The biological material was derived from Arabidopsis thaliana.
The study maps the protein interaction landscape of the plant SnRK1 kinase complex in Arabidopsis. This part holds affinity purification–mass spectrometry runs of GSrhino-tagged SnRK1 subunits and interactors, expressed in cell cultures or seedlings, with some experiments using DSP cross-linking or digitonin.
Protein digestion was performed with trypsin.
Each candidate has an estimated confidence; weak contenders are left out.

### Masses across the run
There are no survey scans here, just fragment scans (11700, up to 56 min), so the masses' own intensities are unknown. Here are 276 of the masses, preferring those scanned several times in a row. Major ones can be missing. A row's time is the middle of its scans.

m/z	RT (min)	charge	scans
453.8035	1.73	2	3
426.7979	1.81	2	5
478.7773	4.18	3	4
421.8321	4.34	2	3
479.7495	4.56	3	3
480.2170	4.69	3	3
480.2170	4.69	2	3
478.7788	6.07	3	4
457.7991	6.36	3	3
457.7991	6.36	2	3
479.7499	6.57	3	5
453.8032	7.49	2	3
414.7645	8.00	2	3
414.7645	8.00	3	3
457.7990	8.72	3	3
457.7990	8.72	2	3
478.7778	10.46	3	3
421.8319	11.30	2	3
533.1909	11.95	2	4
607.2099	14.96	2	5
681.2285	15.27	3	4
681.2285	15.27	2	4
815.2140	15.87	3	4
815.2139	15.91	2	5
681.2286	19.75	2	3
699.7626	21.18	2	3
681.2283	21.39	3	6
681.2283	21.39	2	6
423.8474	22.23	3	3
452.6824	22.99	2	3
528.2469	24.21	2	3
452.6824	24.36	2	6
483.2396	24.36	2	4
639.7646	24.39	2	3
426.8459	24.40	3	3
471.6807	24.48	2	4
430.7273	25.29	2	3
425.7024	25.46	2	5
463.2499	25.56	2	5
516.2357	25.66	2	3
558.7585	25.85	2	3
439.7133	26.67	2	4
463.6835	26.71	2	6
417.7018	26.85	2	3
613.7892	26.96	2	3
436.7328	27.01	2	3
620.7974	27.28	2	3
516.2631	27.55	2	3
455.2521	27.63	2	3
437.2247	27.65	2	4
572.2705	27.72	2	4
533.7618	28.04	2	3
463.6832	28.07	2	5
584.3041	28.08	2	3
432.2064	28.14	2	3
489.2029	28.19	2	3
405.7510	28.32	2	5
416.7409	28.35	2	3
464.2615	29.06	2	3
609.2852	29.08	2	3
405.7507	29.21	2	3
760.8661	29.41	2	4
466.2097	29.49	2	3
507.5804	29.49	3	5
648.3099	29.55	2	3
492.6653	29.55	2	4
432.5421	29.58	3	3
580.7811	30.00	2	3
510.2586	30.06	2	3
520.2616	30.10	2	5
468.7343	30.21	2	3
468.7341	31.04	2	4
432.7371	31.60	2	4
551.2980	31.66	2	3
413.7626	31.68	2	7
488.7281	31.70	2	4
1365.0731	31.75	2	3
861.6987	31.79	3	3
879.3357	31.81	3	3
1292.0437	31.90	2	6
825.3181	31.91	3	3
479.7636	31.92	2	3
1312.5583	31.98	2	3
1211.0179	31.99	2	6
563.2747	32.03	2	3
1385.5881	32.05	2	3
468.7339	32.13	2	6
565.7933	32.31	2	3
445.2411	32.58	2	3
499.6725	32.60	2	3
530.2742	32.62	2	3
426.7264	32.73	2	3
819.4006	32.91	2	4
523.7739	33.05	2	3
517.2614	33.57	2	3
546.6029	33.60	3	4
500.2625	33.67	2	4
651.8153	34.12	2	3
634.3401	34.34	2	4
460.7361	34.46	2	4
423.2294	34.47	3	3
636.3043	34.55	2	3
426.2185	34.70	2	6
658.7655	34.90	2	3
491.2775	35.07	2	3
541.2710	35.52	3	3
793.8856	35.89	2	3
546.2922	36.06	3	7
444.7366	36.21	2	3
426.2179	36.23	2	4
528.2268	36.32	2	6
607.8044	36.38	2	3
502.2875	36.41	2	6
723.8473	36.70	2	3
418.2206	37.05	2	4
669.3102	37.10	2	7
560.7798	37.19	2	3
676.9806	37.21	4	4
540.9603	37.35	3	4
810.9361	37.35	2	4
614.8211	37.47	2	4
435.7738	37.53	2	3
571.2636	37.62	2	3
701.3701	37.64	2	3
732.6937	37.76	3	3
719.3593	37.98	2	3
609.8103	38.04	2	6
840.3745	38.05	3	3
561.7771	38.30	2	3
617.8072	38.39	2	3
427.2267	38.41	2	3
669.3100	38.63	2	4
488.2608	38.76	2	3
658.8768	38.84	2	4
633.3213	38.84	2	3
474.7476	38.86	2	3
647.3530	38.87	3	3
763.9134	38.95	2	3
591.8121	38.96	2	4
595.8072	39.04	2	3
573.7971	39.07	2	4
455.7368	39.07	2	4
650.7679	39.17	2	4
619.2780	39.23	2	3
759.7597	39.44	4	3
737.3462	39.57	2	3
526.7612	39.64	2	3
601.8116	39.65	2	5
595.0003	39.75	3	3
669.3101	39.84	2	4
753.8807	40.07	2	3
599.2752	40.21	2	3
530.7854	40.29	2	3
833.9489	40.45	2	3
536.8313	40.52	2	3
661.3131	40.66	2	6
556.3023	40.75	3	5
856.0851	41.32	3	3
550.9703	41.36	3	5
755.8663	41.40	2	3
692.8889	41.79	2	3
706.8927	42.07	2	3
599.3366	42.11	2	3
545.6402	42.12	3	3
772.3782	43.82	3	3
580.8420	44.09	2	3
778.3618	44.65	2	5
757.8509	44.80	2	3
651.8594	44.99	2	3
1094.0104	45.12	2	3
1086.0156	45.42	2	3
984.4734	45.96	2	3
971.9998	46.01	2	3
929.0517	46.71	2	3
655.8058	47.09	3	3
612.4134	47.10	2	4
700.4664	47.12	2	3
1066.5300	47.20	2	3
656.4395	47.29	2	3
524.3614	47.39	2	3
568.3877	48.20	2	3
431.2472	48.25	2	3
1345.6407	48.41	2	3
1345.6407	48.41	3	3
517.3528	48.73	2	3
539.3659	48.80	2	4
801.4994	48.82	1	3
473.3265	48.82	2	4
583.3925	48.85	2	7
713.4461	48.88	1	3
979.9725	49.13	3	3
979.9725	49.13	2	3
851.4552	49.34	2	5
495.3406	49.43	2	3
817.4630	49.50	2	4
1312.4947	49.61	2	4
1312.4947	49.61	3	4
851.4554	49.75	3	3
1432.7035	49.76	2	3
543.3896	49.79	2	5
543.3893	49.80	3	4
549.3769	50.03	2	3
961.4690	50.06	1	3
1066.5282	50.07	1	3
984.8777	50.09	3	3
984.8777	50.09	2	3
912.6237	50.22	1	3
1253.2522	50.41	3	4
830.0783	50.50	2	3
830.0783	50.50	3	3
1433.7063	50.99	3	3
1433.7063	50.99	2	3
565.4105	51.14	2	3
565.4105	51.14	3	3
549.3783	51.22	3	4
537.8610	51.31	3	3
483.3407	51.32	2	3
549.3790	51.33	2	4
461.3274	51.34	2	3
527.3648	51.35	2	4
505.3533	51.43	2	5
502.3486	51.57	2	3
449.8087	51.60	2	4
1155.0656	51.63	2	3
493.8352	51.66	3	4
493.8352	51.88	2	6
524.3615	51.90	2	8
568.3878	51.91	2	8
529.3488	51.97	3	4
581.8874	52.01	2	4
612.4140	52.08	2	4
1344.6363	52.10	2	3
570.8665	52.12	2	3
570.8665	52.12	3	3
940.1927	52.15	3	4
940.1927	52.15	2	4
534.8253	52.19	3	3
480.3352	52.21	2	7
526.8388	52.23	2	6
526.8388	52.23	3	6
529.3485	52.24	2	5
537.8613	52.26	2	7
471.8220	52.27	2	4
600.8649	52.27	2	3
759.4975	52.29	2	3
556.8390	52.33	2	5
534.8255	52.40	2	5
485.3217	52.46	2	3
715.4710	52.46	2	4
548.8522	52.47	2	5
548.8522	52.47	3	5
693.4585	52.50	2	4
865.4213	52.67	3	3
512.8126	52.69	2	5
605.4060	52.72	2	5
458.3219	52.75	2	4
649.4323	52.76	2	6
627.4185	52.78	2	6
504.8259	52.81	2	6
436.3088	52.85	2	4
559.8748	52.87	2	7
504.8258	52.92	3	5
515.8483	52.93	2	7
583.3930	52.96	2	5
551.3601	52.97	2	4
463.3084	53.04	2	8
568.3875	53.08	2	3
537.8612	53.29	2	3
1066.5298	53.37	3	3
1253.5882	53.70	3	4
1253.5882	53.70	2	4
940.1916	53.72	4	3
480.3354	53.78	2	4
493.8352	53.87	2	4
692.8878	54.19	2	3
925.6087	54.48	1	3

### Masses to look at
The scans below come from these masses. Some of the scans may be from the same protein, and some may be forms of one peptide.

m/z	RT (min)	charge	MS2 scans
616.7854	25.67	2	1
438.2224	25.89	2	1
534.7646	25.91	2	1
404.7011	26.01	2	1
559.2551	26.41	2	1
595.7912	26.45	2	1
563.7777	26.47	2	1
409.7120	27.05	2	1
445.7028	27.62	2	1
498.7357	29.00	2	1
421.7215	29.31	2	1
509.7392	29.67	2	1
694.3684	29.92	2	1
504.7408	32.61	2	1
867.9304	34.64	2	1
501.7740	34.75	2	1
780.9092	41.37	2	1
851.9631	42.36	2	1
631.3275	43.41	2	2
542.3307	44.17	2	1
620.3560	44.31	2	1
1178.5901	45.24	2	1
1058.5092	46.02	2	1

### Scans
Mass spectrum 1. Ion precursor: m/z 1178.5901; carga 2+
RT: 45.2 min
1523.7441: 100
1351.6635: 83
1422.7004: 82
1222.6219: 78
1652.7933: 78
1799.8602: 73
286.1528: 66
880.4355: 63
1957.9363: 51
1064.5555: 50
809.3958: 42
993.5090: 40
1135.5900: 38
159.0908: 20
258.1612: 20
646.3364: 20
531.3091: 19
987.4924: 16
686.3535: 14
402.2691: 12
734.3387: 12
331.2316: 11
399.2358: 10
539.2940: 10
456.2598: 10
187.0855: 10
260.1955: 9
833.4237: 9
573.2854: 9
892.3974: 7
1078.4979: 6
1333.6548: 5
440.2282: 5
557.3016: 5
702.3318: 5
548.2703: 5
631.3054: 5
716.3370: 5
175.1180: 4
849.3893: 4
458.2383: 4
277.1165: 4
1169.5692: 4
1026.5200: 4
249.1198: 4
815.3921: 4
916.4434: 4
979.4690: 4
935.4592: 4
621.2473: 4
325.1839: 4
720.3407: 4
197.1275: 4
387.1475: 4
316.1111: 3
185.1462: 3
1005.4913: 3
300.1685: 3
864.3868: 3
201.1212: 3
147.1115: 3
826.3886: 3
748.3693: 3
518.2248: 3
Best candidate: VWLGTFETAESAALAYDEAALK (very strong)
Annotation:
147.1115: y1
159.0908: imm W
249.1198: TF internal
258.1612: a2
260.1955: y2
277.1165: FE internal
286.1528: b2
300.1685: WL internal
316.1111: DEA internal
331.2316: y3
387.1475: DEAA internal
399.2358: b3
402.2691: y4
456.2598: b4
458.2383: WLGT internal
531.3091: y5
539.2940: b5-H2O
557.3016: b5
646.3364: y6
686.3535: b6-H2O
809.3958: y7
815.3921: b7-H2O
833.4237: b7
880.4355: y8
916.4434: b8-H2O
979.4690: y19^2+
987.4924: b9-H2O
993.5090: y9
1005.4913: b9
1064.5555: y10
1135.5900: y11
1169.5692: prec-H2O^2+
1222.6219: y12
1333.6548: y13-H2O
1351.6635: y13
1422.7004: y14
1523.7441: y15
1652.7933: y16
1799.8602: y17
1957.9363: y19

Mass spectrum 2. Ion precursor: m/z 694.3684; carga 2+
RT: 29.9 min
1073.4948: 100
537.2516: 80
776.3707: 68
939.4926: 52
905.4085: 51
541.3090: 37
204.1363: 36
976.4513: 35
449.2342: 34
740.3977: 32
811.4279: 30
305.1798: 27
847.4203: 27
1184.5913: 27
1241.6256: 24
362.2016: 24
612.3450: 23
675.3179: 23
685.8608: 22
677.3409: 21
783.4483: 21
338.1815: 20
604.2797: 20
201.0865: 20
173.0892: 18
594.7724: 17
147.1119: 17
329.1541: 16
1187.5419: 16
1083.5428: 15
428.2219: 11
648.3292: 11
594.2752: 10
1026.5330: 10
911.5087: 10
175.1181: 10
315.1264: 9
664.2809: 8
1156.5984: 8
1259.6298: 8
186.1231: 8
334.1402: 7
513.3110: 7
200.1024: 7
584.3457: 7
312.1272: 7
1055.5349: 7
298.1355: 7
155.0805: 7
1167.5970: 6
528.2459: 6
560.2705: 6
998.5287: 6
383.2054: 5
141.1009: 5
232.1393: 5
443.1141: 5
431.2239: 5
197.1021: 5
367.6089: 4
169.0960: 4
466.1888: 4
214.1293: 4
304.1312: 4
Best candidate: GRDVIAQAQSGTGK (very strong)
Annotation:
147.1119: y1
186.1231: y2-H2O
197.1021: b2-NH3
200.1024: AQ internal
204.1363: y2
214.1293: b2
305.1798: y3
312.1272: b3-NH3
329.1541: b3
362.2016: y4
428.2219: b4
431.2239: y5-H2O
449.2342: y5
513.3110: a5
541.3090: b5
560.2705: y6-NH3
584.3457: a6
612.3450: b6
648.3292: y7
685.8608: prec-NH3^2+
740.3977: b7
776.3707: y8
811.4279: b8
847.4203: y9
939.4926: b9
998.5287: a10
1026.5330: b10
1083.5428: b11
1156.5984: y12-H2O
1184.5913: b12
1241.6256: b13
Another precursor seems to contribute: AENPAETAHEYR, 2+, precursor 694.32. Ions: y1 175.1181, b2 201.0865, b3 315.1264, y2 338.1815, y4 604.2797, y5 675.3179, y7 905.4085, y9 1073.4948, y10 1187.5419

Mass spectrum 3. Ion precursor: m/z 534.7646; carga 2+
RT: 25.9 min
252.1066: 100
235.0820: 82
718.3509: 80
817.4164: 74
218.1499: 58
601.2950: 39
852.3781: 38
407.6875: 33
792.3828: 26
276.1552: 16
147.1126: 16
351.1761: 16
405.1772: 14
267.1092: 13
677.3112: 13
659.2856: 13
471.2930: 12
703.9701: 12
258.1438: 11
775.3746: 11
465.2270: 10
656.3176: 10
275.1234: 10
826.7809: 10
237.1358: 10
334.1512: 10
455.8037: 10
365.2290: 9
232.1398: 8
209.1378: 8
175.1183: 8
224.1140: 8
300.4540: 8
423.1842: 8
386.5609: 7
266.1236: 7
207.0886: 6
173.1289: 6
Best candidate: NHVAAYHEK (very strong)
Annotation:
147.1126: y1
209.1378: HV-CO internal
224.1140: a2
235.0820: b2-NH3
237.1358: HV internal
252.1066: b2
258.1438: y2-H2O
267.1092: HE internal
276.1552: y2
334.1512: b3-NH3
351.1761: b3
656.3176: b6
718.3509: y6
775.3746: b7-H2O
817.4164: y7

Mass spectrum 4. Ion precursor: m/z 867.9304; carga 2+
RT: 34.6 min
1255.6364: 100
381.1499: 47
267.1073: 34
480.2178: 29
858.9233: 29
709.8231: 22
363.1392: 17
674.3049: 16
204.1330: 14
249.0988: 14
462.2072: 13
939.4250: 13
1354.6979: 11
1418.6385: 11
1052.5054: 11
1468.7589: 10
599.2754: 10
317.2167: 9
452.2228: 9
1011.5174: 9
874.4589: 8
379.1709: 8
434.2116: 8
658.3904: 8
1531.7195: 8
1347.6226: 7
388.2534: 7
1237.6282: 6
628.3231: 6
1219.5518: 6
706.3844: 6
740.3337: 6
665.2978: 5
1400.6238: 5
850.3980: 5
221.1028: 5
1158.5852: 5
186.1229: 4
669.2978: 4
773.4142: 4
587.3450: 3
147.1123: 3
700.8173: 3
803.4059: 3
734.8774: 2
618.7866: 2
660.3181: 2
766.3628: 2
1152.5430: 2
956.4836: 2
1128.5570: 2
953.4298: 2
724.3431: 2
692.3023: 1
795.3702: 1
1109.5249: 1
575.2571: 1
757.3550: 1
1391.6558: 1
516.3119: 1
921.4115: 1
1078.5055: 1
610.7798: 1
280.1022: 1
Best candidate: EHNVPFHTDAAQAIGK (very strong)
Annotation:
147.1123: y1
186.1229: y2-H2O
204.1330: y2
249.0988: b2-H2O
267.1073: b2
317.2167: y3
363.1392: b3-H2O
381.1499: b3
388.2534: y4
452.2228: a4
462.2072: b4-H2O
480.2178: b4
516.3119: y5
587.3450: y6
628.3231: y12^2+
658.3904: y7
665.2978: b12-H2O^2+
669.2978: PFHTDA internal
674.3049: b12^2+
700.8173: b13-H2O^2+
709.8231: b13^2+
724.3431: b6
734.8774: y14^2+
757.3550: b14-H2O^2+
766.3628: b14^2+
773.4142: y8
803.4059: y15^2+
858.9233: prec-H2O^2+
874.4589: y9
1011.5174: y10
1158.5852: y11
1219.5518: b11
1237.6282: y12-H2O
1255.6364: y12
1354.6979: y13
1400.6238: b13-H2O
1418.6385: b13
1468.7589: y14
1531.7195: b14

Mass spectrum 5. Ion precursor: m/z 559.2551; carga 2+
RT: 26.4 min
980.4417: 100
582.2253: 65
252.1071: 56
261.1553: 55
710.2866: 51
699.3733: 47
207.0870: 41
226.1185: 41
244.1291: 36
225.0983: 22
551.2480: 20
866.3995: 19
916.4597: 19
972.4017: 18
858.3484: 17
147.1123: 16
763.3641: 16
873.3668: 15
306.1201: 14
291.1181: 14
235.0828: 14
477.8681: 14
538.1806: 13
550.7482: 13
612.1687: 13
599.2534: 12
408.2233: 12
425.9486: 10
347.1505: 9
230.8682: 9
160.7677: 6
Best candidate: HNTNDQFNK (very strong)
Annotation:
147.1123: y1
225.0983: b4-H2O^2+
235.0828: b2-NH3
244.1291: y2-NH3
252.1071: b2
261.1553: y2
408.2233: y3
582.2253: b5
710.2866: b6
866.3995: y7
980.4417: y8

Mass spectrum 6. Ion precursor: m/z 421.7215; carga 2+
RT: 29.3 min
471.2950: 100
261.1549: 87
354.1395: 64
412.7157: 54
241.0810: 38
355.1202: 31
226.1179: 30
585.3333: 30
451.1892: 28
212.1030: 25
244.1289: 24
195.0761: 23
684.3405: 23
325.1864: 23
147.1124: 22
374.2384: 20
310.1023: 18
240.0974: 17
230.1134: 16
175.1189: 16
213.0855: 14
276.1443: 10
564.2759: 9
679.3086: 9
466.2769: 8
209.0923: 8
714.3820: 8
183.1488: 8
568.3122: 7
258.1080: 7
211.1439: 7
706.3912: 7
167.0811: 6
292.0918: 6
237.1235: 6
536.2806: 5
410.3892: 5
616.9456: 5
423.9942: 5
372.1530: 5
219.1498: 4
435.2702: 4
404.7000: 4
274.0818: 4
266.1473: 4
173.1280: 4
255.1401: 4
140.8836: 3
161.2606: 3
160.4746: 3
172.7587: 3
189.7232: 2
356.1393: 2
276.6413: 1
Best candidate: QENPLNK (very strong)
Annotation:
147.1124: y1
183.1488: PL-CO internal
211.1439: PL internal
212.1030: NP internal
230.1134: a2
240.0974: b2-H2O
241.0810: b2-NH3
244.1289: y2-NH3
258.1080: b2
261.1549: y2
325.1864: NPL internal
354.1395: b3-H2O
355.1202: b3-NH3
372.1530: b3
374.2384: y3
412.7157: prec-H2O^2+
451.1892: b4-H2O
471.2950: y4
564.2759: b5-H2O
568.3122: y5-NH3
585.3333: y5
679.3086: b6-NH3
714.3820: y6

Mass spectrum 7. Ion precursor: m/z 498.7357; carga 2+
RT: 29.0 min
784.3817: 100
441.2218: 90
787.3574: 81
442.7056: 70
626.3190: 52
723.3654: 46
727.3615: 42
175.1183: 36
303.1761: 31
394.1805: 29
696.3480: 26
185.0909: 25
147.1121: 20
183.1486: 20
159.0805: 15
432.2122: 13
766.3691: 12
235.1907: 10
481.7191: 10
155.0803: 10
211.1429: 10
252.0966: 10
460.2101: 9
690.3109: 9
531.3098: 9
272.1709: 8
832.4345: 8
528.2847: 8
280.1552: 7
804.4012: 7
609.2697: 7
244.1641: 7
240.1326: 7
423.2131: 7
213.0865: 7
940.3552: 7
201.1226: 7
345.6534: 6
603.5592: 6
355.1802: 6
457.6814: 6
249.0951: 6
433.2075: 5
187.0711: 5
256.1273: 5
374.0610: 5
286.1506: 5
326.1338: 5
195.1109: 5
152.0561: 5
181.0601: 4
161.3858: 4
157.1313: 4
Best candidate: DPGTWHQR (very strong)
Annotation:
155.0803: PG internal
175.1183: y1
185.0909: a2
213.0865: b2
252.0966: b3-H2O
256.1273: PGT internal
286.1506: y2-NH3
303.1761: y2
355.1802: y5-H2O^2+
423.2131: y3-NH3
432.2122: y7-H2O^2+
441.2218: y7^2+
626.3190: y4
727.3615: y5
766.3691: y6-H2O
784.3817: y6

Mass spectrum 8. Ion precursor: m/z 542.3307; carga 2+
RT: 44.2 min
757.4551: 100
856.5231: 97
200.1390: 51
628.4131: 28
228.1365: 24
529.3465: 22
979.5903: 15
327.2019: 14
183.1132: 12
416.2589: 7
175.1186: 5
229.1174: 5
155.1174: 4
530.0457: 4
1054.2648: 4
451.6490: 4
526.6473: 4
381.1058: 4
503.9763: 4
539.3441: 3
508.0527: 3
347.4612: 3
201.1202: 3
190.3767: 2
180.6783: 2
Best candidate: NLVEVLLQR (very strong)
Annotation:
175.1186: y1
200.1390: a2
228.1365: b2
229.1174: VE internal
327.2019: b3
416.2589: y3
529.3465: y4
628.4131: y5
757.4551: y6
856.5231: y7

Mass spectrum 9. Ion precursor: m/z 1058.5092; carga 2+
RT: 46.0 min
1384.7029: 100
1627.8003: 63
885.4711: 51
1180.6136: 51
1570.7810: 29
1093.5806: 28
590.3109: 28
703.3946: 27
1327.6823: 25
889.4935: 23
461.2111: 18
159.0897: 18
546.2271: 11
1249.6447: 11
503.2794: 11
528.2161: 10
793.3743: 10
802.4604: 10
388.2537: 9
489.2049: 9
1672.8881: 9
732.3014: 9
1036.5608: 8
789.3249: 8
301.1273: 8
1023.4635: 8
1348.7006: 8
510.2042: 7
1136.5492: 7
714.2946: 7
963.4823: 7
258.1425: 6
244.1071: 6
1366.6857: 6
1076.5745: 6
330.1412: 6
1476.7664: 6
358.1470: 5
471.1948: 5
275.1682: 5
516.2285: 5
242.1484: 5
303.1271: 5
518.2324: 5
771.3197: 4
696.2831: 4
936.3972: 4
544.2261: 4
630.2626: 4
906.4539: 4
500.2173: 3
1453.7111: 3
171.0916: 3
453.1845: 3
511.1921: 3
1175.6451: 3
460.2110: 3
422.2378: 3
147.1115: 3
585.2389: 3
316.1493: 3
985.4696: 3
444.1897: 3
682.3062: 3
Best candidate: STGGWGWGFSGFSVLSDLQK (very strong)
Annotation:
147.1115: y1
159.0897: imm W
242.1484: LQ internal
244.1071: GW internal
258.1425: y2-NH3
275.1682: y2
301.1273: GGW internal
303.1271: b4
316.1493: LSD internal
358.1470: GGWG internal
388.2537: y3
461.2111: a5
471.1948: b5-H2O
489.2049: b5
503.2794: y4
518.2324: a6
528.2161: b6-H2O
546.2271: b6
590.3109: y5
703.3946: y6
714.2946: b7-H2O
732.3014: b7
771.3197: b8-H2O
789.3249: b8
802.4604: y7
889.4935: y8
936.3972: b9
1036.5608: y9
1093.5806: y10
1180.6136: y11
1327.6823: y12
1366.6857: y13-H2O
1384.7029: y13
1570.7810: y14
1627.8003: y15

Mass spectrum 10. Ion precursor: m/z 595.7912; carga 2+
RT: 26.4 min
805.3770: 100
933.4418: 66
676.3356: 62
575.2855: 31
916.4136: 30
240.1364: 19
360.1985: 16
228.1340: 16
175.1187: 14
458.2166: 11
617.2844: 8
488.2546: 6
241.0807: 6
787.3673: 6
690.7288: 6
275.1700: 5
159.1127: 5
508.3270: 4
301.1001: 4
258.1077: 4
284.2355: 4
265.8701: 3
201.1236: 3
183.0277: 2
Best candidate: ASVQETSQGQR (very strong)
Annotation:
175.1187: y1
228.1340: VQ internal
240.1364: b3-H2O
258.1077: QE internal
360.1985: y3
458.2166: y8-H2O^2+
488.2546: y4
575.2855: y5
676.3356: y6
787.3673: y7-H2O
805.3770: y7
916.4136: y8-NH3
933.4418: y8

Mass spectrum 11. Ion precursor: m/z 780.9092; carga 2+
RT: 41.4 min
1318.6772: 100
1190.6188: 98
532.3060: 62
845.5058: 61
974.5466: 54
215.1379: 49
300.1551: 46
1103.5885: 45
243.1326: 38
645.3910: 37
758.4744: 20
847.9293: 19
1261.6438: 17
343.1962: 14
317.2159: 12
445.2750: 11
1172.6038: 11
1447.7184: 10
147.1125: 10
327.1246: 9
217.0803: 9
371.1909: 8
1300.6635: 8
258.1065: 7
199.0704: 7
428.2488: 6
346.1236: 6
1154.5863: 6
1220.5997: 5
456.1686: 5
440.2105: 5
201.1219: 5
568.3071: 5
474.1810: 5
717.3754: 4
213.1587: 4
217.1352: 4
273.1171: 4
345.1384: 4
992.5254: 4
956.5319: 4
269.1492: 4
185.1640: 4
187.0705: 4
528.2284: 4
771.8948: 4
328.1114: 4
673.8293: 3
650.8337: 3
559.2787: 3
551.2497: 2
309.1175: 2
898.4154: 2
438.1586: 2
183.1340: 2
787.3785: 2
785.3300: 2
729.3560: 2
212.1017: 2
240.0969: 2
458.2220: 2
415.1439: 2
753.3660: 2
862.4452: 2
Best candidate: LEGASEESLLSQGLK (very strong)
Annotation:
147.1125: y1
187.0705: EG internal
199.0704: SE-H2O internal
201.1219: SL internal
215.1379: a2
217.0803: SE internal
240.0969: EGA-H2O internal
243.1326: b2
258.1065: EGA internal
273.1171: SQG internal
300.1551: b3
317.2159: y3
328.1114: SEE-H2O internal
343.1962: a4
345.1384: EGAS internal
346.1236: SEE internal
371.1909: b4
428.2488: y4-NH3
440.2105: b5-H2O
445.2750: y4
458.2220: b5
532.3060: y5
645.3910: y6
650.8337: y13-H2O^2+
758.4744: y7
771.8948: prec-H2O^2+
785.3300: b8-H2O
845.5058: y8
898.4154: b9-H2O
956.5319: y9-H2O
974.5466: y9
1103.5885: y10
1172.6038: y11-H2O
1190.6188: y11
1300.6635: y13-H2O
1318.6772: y13
1447.7184: y14

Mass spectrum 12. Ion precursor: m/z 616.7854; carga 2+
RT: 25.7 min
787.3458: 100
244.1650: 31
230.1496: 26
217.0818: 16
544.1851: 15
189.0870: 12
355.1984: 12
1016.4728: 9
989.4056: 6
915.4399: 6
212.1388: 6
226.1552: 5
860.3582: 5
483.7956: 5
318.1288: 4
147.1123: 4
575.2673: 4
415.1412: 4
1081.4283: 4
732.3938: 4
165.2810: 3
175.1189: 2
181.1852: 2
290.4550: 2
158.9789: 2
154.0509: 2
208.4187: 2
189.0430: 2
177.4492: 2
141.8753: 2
Best candidate: SETKPDSDEPK (very strong)
Annotation:
147.1123: y1
189.0870: a2
212.1388: TK-H2O internal
217.0818: b2
226.1552: y2-H2O
230.1496: TK internal
244.1650: y2
318.1288: b3
355.1984: y3-H2O
544.1851: PDSDE internal
575.2673: y5
787.3458: y7
860.3582: b8
915.4399: y8
989.4056: b9

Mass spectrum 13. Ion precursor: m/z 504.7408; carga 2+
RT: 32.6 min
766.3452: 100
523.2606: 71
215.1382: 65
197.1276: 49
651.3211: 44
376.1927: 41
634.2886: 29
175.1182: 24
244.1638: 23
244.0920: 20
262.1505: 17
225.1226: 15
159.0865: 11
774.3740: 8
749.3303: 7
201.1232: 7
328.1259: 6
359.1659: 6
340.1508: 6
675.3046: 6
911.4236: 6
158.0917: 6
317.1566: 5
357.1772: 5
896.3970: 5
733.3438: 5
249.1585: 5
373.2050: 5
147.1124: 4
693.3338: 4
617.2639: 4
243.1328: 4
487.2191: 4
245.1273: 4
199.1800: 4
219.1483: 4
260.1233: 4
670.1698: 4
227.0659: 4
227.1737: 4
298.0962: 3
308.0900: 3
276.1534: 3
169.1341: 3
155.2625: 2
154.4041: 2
Best candidate: EIDQFNSR (very strong)
Annotation:
158.0917: y1-NH3
175.1182: y1
215.1382: a2
225.1226: b2-H2O
243.1328: b2
244.0920: DQ internal
262.1505: y2
317.1566: y5-H2O^2+
340.1508: b3-H2O
357.1772: IDQ internal
359.1659: y3-NH3
376.1927: y3
523.2606: y4
634.2886: y5-NH3
651.3211: y5
766.3452: y6

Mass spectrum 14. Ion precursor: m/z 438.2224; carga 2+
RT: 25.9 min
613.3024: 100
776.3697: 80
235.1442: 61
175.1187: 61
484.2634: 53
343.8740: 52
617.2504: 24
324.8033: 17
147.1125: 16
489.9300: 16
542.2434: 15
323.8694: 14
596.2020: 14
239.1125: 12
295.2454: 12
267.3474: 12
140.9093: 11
Best candidate: VYETHAR (very strong)
Annotation:
175.1187: y1
235.1442: a2
239.1125: TH internal
484.2634: y4
613.3024: y5
776.3697: y6

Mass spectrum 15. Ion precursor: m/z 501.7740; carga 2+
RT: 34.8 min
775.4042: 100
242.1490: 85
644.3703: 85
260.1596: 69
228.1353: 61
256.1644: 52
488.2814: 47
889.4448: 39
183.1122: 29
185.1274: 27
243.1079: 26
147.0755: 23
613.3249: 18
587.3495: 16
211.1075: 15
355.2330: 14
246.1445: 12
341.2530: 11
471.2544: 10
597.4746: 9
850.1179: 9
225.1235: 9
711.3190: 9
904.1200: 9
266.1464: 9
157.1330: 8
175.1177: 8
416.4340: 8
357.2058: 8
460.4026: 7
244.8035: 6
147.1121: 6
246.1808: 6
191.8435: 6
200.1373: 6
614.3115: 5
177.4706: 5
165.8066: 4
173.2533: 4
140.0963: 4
Best candidate: LNMGVNQVK (very strong)
Annotation:
147.1121: y1
200.1373: a2
211.1075: b2-NH3
228.1353: b2
243.1079: NQ internal
246.1808: y2
471.2544: y4-NH3
488.2814: y4
587.3495: y5
644.3703: y6
775.4042: y7
889.4448: y8

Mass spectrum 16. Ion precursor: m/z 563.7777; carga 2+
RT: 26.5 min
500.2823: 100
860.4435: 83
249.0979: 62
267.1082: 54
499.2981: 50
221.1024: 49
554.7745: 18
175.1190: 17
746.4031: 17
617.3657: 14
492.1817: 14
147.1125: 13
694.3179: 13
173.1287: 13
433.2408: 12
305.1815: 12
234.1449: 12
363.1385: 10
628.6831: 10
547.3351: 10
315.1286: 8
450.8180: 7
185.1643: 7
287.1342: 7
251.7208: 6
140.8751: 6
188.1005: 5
Best candidate: EHNEAIQASK (very strong)
Annotation:
147.1125: y1
234.1449: y2
249.0979: b2-H2O
267.1082: b2
287.1342: QAS internal
305.1815: y3
315.1286: NEA internal
363.1385: b3-H2O
433.2408: y4
492.1817: b4-H2O
554.7745: prec-H2O^2+
617.3657: y6
694.3179: b6
746.4031: y7
860.4435: y8

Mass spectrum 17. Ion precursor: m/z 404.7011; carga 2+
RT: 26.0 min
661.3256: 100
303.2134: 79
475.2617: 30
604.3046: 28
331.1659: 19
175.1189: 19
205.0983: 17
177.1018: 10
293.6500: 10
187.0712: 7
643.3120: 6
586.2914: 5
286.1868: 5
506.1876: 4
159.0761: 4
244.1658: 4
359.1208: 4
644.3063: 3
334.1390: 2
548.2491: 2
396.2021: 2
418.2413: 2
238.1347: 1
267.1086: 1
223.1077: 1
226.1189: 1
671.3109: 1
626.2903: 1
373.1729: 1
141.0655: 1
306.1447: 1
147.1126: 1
Best candidate: FGEGDKR (very strong)
Annotation:
159.0761: GE-CO internal
175.1189: y1
177.1018: a2
187.0712: GE internal
205.0983: b2
238.1347: y4^2+
286.1868: y2-NH3
293.6500: y5-H2O^2+
303.2134: y2
306.1447: a3
331.1659: y6^2+
334.1390: b3
359.1208: GEGD internal
418.2413: y3
475.2617: y4
506.1876: b5
586.2914: y5-H2O
604.3046: y5
643.3120: y6-H2O
661.3256: y6

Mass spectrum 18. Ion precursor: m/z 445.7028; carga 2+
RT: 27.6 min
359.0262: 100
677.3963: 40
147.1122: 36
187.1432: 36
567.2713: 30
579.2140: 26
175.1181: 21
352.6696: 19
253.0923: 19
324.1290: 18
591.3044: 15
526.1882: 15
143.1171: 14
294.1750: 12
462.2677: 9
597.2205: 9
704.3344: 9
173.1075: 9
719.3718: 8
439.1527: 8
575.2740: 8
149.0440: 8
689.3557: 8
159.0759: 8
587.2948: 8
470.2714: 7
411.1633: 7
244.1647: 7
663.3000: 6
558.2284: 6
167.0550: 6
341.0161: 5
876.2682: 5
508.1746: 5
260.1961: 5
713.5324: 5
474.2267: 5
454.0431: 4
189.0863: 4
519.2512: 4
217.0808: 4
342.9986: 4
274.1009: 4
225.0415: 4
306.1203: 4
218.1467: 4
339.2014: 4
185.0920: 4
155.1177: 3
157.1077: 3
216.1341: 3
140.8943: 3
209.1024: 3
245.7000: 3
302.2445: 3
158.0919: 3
Best candidate: DAHDSAFK (very strong)
Annotation:
147.1122: y1
159.0759: a2
274.1009: DSA internal
294.1750: y2
306.1203: b3-H2O
324.1290: b3
352.6696: y6^2+
411.1633: a4
439.1527: b4
508.1746: b5-H2O
526.1882: b5
567.2713: y5
579.2140: b6-H2O
597.2205: b6
704.3344: y6

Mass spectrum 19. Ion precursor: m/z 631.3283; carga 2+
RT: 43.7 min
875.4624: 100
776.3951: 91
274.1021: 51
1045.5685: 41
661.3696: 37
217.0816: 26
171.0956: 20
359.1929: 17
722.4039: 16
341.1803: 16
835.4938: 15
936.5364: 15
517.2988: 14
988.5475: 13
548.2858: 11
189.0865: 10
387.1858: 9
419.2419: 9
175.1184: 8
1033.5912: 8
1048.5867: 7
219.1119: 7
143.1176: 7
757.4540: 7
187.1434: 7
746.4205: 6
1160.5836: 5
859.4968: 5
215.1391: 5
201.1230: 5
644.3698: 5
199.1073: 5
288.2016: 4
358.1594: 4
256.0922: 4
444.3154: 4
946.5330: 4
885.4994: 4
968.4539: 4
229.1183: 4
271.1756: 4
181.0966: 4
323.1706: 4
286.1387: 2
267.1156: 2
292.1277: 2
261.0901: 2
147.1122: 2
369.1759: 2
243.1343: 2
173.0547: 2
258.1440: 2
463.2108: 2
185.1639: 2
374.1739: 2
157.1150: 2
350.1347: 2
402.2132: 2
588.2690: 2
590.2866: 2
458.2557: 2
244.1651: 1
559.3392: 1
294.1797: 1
Best candidate: TDGLVDLEMLR (very strong)
Annotation:
173.0547: DG internal
175.1184: y1
189.0865: a2
215.1391: LE-CO internal
217.0816: b2
243.1343: LE internal
256.0922: b3-H2O
261.0901: EM internal
271.1756: y2-NH3
274.1021: b3
286.1387: DGL internal
288.2016: y2
358.1594: DLE internal
359.1929: a4
369.1759: b4-H2O
374.1739: LEM internal
387.1858: b4
402.2132: y3-NH3
419.2419: y3
548.2858: y4
661.3696: y5
776.3951: y6
875.4624: y7
988.5475: y8
1045.5685: y9
1160.5836: y10
Another precursor seems to contribute: LDPTIYDALIK, 2+, precursor 631.36. Ions: y1 147.1122, b2 229.1183, y4 444.3154, y5 559.3392, y6 722.4039, y7 835.4938, y8 936.5364, y9 1033.5912

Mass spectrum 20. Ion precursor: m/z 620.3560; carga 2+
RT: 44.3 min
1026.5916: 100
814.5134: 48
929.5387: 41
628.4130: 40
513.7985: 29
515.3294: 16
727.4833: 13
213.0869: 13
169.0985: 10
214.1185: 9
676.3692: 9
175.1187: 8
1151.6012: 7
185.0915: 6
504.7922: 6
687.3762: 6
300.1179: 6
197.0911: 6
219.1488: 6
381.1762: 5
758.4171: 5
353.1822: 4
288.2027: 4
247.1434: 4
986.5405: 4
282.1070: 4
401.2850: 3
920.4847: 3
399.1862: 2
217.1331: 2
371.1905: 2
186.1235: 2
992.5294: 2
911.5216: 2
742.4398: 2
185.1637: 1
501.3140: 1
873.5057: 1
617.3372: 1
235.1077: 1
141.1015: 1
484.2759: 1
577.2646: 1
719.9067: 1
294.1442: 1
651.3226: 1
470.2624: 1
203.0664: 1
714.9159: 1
Best candidate: VNPDSVLNLLR (very strong)
Annotation:
175.1187: y1
185.0915: PD-CO internal
186.1235: a2
197.0911: b2-NH3
203.0664: DS internal
213.0869: PD internal
214.1185: b2
282.1070: PDS-H2O internal
288.2027: y2
294.1442: b3-NH3
300.1179: PDS internal
399.1862: PDSV internal
401.2850: y3
504.7922: y9-H2O^2+
513.7985: y9^2+
515.3294: y4
628.4130: y5
727.4833: y6
814.5134: y7
911.5216: y8-H2O
929.5387: y8
1026.5916: y9

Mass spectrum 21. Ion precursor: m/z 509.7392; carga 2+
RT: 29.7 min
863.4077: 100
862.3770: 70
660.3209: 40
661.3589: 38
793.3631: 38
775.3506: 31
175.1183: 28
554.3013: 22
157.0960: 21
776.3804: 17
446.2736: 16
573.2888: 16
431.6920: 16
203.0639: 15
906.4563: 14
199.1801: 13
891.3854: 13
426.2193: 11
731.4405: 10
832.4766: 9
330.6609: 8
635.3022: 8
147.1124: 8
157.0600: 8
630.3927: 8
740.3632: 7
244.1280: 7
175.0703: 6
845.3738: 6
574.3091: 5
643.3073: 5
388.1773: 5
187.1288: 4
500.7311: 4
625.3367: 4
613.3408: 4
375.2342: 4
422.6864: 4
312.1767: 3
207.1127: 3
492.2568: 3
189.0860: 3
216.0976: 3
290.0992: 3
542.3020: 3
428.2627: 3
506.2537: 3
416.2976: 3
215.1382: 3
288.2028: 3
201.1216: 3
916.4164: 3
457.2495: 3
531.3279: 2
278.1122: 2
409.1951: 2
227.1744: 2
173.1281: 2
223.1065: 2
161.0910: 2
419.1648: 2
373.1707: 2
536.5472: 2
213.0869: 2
Best candidate: GVSDSFNHR (very strong)
Annotation:
157.0960: b2
175.1183: y1
244.1280: b3
290.0992: SDS internal
312.1767: y2
330.6609: y5^2+
388.1773: y6^2+
409.1951: y3-NH3
422.6864: b8^2+
426.2193: y3
431.6920: y7^2+
500.7311: prec-H2O^2+
573.2888: y4
660.3209: y5
775.3506: y6
862.3770: y7

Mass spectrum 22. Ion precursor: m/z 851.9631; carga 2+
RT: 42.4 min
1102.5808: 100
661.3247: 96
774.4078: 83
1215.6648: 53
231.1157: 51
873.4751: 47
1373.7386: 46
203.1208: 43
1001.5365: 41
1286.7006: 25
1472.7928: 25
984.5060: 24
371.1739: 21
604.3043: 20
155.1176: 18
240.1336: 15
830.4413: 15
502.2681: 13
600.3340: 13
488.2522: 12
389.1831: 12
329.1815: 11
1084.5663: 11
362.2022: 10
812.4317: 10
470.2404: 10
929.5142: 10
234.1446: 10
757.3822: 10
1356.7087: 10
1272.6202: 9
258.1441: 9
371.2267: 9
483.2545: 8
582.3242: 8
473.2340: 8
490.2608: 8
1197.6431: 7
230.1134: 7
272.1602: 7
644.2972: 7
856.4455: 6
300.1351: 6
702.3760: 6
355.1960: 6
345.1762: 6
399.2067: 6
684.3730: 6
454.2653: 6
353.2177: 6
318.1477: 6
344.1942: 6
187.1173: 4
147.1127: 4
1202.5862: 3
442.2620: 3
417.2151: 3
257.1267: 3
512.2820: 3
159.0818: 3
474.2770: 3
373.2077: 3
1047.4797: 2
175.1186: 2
Best candidate: VMVSALTQVIGNQQSK (very strong)
Annotation:
147.1127: y1
203.1208: a2
230.1134: TQ internal
231.1157: b2
234.1446: y2
240.1336: VSA-H2O internal
258.1441: VSA internal
272.1602: SAL internal
300.1351: MVS-H2O internal
318.1477: MVS internal
329.1815: TQV internal
344.1942: y3-H2O
345.1762: y3-NH3
362.2022: y3
371.2267: VSAL internal
373.2077: SALT internal
389.1831: MVSA internal
399.2067: b4-H2O
417.2151: b4
442.2620: LTQV internal
470.2404: b5-H2O
473.2340: y4-NH3
488.2522: b5
490.2608: y4
604.3043: y5
644.2972: y6-NH3
661.3247: y6
684.3730: b7-H2O
757.3822: y7-NH3
774.4078: y7
812.4317: b8-H2O
830.4413: b8
856.4455: y8-NH3
873.4751: y8
929.5142: b9
984.5060: y9-NH3
1001.5365: y9
1084.5663: y10-H2O
1102.5808: y10
1215.6648: y11
1286.7006: y12
1356.7087: y13-NH3
1373.7386: y13
1472.7928: y14

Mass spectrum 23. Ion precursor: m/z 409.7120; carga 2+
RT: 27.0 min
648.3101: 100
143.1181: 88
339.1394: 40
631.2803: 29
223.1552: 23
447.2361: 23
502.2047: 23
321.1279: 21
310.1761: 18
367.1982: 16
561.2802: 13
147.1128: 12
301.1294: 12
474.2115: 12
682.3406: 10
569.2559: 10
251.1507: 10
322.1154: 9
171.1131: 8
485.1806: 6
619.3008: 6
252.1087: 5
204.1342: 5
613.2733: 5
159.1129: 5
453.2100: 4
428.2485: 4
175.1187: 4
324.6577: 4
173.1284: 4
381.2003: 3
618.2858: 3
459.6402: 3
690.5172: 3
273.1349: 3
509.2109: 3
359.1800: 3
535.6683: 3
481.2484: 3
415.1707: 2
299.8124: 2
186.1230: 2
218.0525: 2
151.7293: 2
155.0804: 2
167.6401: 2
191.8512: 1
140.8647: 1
Best candidate: GLSNHYK (strong)
Annotation:
143.1181: a2
147.1128: y1
171.1131: b2
252.1087: NH internal
273.1349: HY-CO internal
301.1294: HY internal
310.1761: y2
321.1279: SNH-H2O internal
324.6577: y5^2+
339.1394: SNH internal
381.2003: y6^2+
415.1707: NHY internal
447.2361: y3
502.2047: SNHY internal
561.2802: y4
631.2803: y5-NH3
648.3101: y5
Another precursor seems to contribute: HISDYGK, 2+, precursor 410.20. Ions: y2 204.1342, b2 251.1507, y3 367.1982, b4 453.2100, y5 569.2559, y6 682.3406

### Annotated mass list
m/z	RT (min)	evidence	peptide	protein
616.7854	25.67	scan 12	SETKPDSDEPK	hypothetical protein (A0A7G2E9Y2)
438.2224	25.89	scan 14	VYETHAR	SAC3A
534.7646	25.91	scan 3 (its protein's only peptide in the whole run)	NHVAAYHEK	YY1 (rests on one peptide)
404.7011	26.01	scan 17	FGEGDKR	MEC18.18
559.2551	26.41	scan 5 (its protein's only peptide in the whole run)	HNTNDQFNK	SCYL2B (rests on one peptide)
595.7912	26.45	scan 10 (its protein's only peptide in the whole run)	ASVQETSQGQR	WRKY3 (rests on one peptide)
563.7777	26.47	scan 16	EHNEAIQASK	hypothetical protein (A0A7G2E9Y2)
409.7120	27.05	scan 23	GLSNHYK	O3L4
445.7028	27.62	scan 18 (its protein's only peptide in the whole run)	DAHDSAFK	Transmembrane protein (A0A178VR57) (rests on one peptide)
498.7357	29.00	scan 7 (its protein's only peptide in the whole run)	DPGTWHQR	HULK3 (rests on one peptide)
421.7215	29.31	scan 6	QENPLNK	O3L4
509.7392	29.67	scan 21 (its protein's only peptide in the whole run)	GVSDSFNHR	Syndetin (A0A178VVF6) (rests on one peptide)
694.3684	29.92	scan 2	GRDVIAQAQSGTGK	EIF4A3 (or a close relative)
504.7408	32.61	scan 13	EIDQFNSR	HDG6
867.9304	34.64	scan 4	EHNVPFHTDAAQAIGK	NIFS1
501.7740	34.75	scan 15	LNMGVNQVK	HDG6
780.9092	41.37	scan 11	LEGASEESLLSQGLK	DUF7798 domain-containing protein (A0A178VMJ6)
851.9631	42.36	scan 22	VMVSALTQVIGNQQSK	ERF114
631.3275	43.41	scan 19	TDGLVDLEMLR	NIFS1
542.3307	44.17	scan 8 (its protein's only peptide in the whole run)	NLVEVLLQR	At5g11010 (rests on one peptide)
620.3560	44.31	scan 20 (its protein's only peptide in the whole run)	VNPDSVLNLLR	Mitochondrial transcription termination factor family protein (A0A178V6X8) (rests on one peptide)
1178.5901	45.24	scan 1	VWLGTFETAESAALAYDEAALK	ERF114
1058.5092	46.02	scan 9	STGGWGWGFSGFSVLSDLQK	DUF7798 domain-containing protein (A0A178VMJ6)

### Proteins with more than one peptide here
- Scans 1 and 22: 2 peptides of Ethylene-responsive transcription factor ERF114 (ERF114, Q9FH54). These scans cover residues 35-50 and 114-135 of its 248 residues.
- Scans 4 and 19: 2 peptides of Cysteine desulfurase, mitochondrial (NIFS1, O49543). These scans cover residues 176-186 and 220-235 of its 453 residues.
- Scans 6 and 23: 2 peptides of Protein OXIDATIVE STRESS 3 LIKE 4 (O3L4, Q8L9W8). These scans cover residues 110-116 and 137-143 of its 240 residues.
- Scans 9 and 11: 2 peptides of DUF7798 domain-containing protein (At2g15860, A0A178VMJ6). These scans cover residues 41-60 and 124-138 of its 512 residues.
- Scans 12 and 16: 2 peptides of hypothetical protein (AT9943_LOCUS7035, A0A7G2E9Y2). These scans cover residues 147-157 and 205-214 of its 927 residues.
- Scans 13 and 15: 2 peptides of Homeobox-leucine zipper protein HDG6 (HDG6, Q9FVI6). These scans cover residues 77-85 and 159-166 of its 686 residues.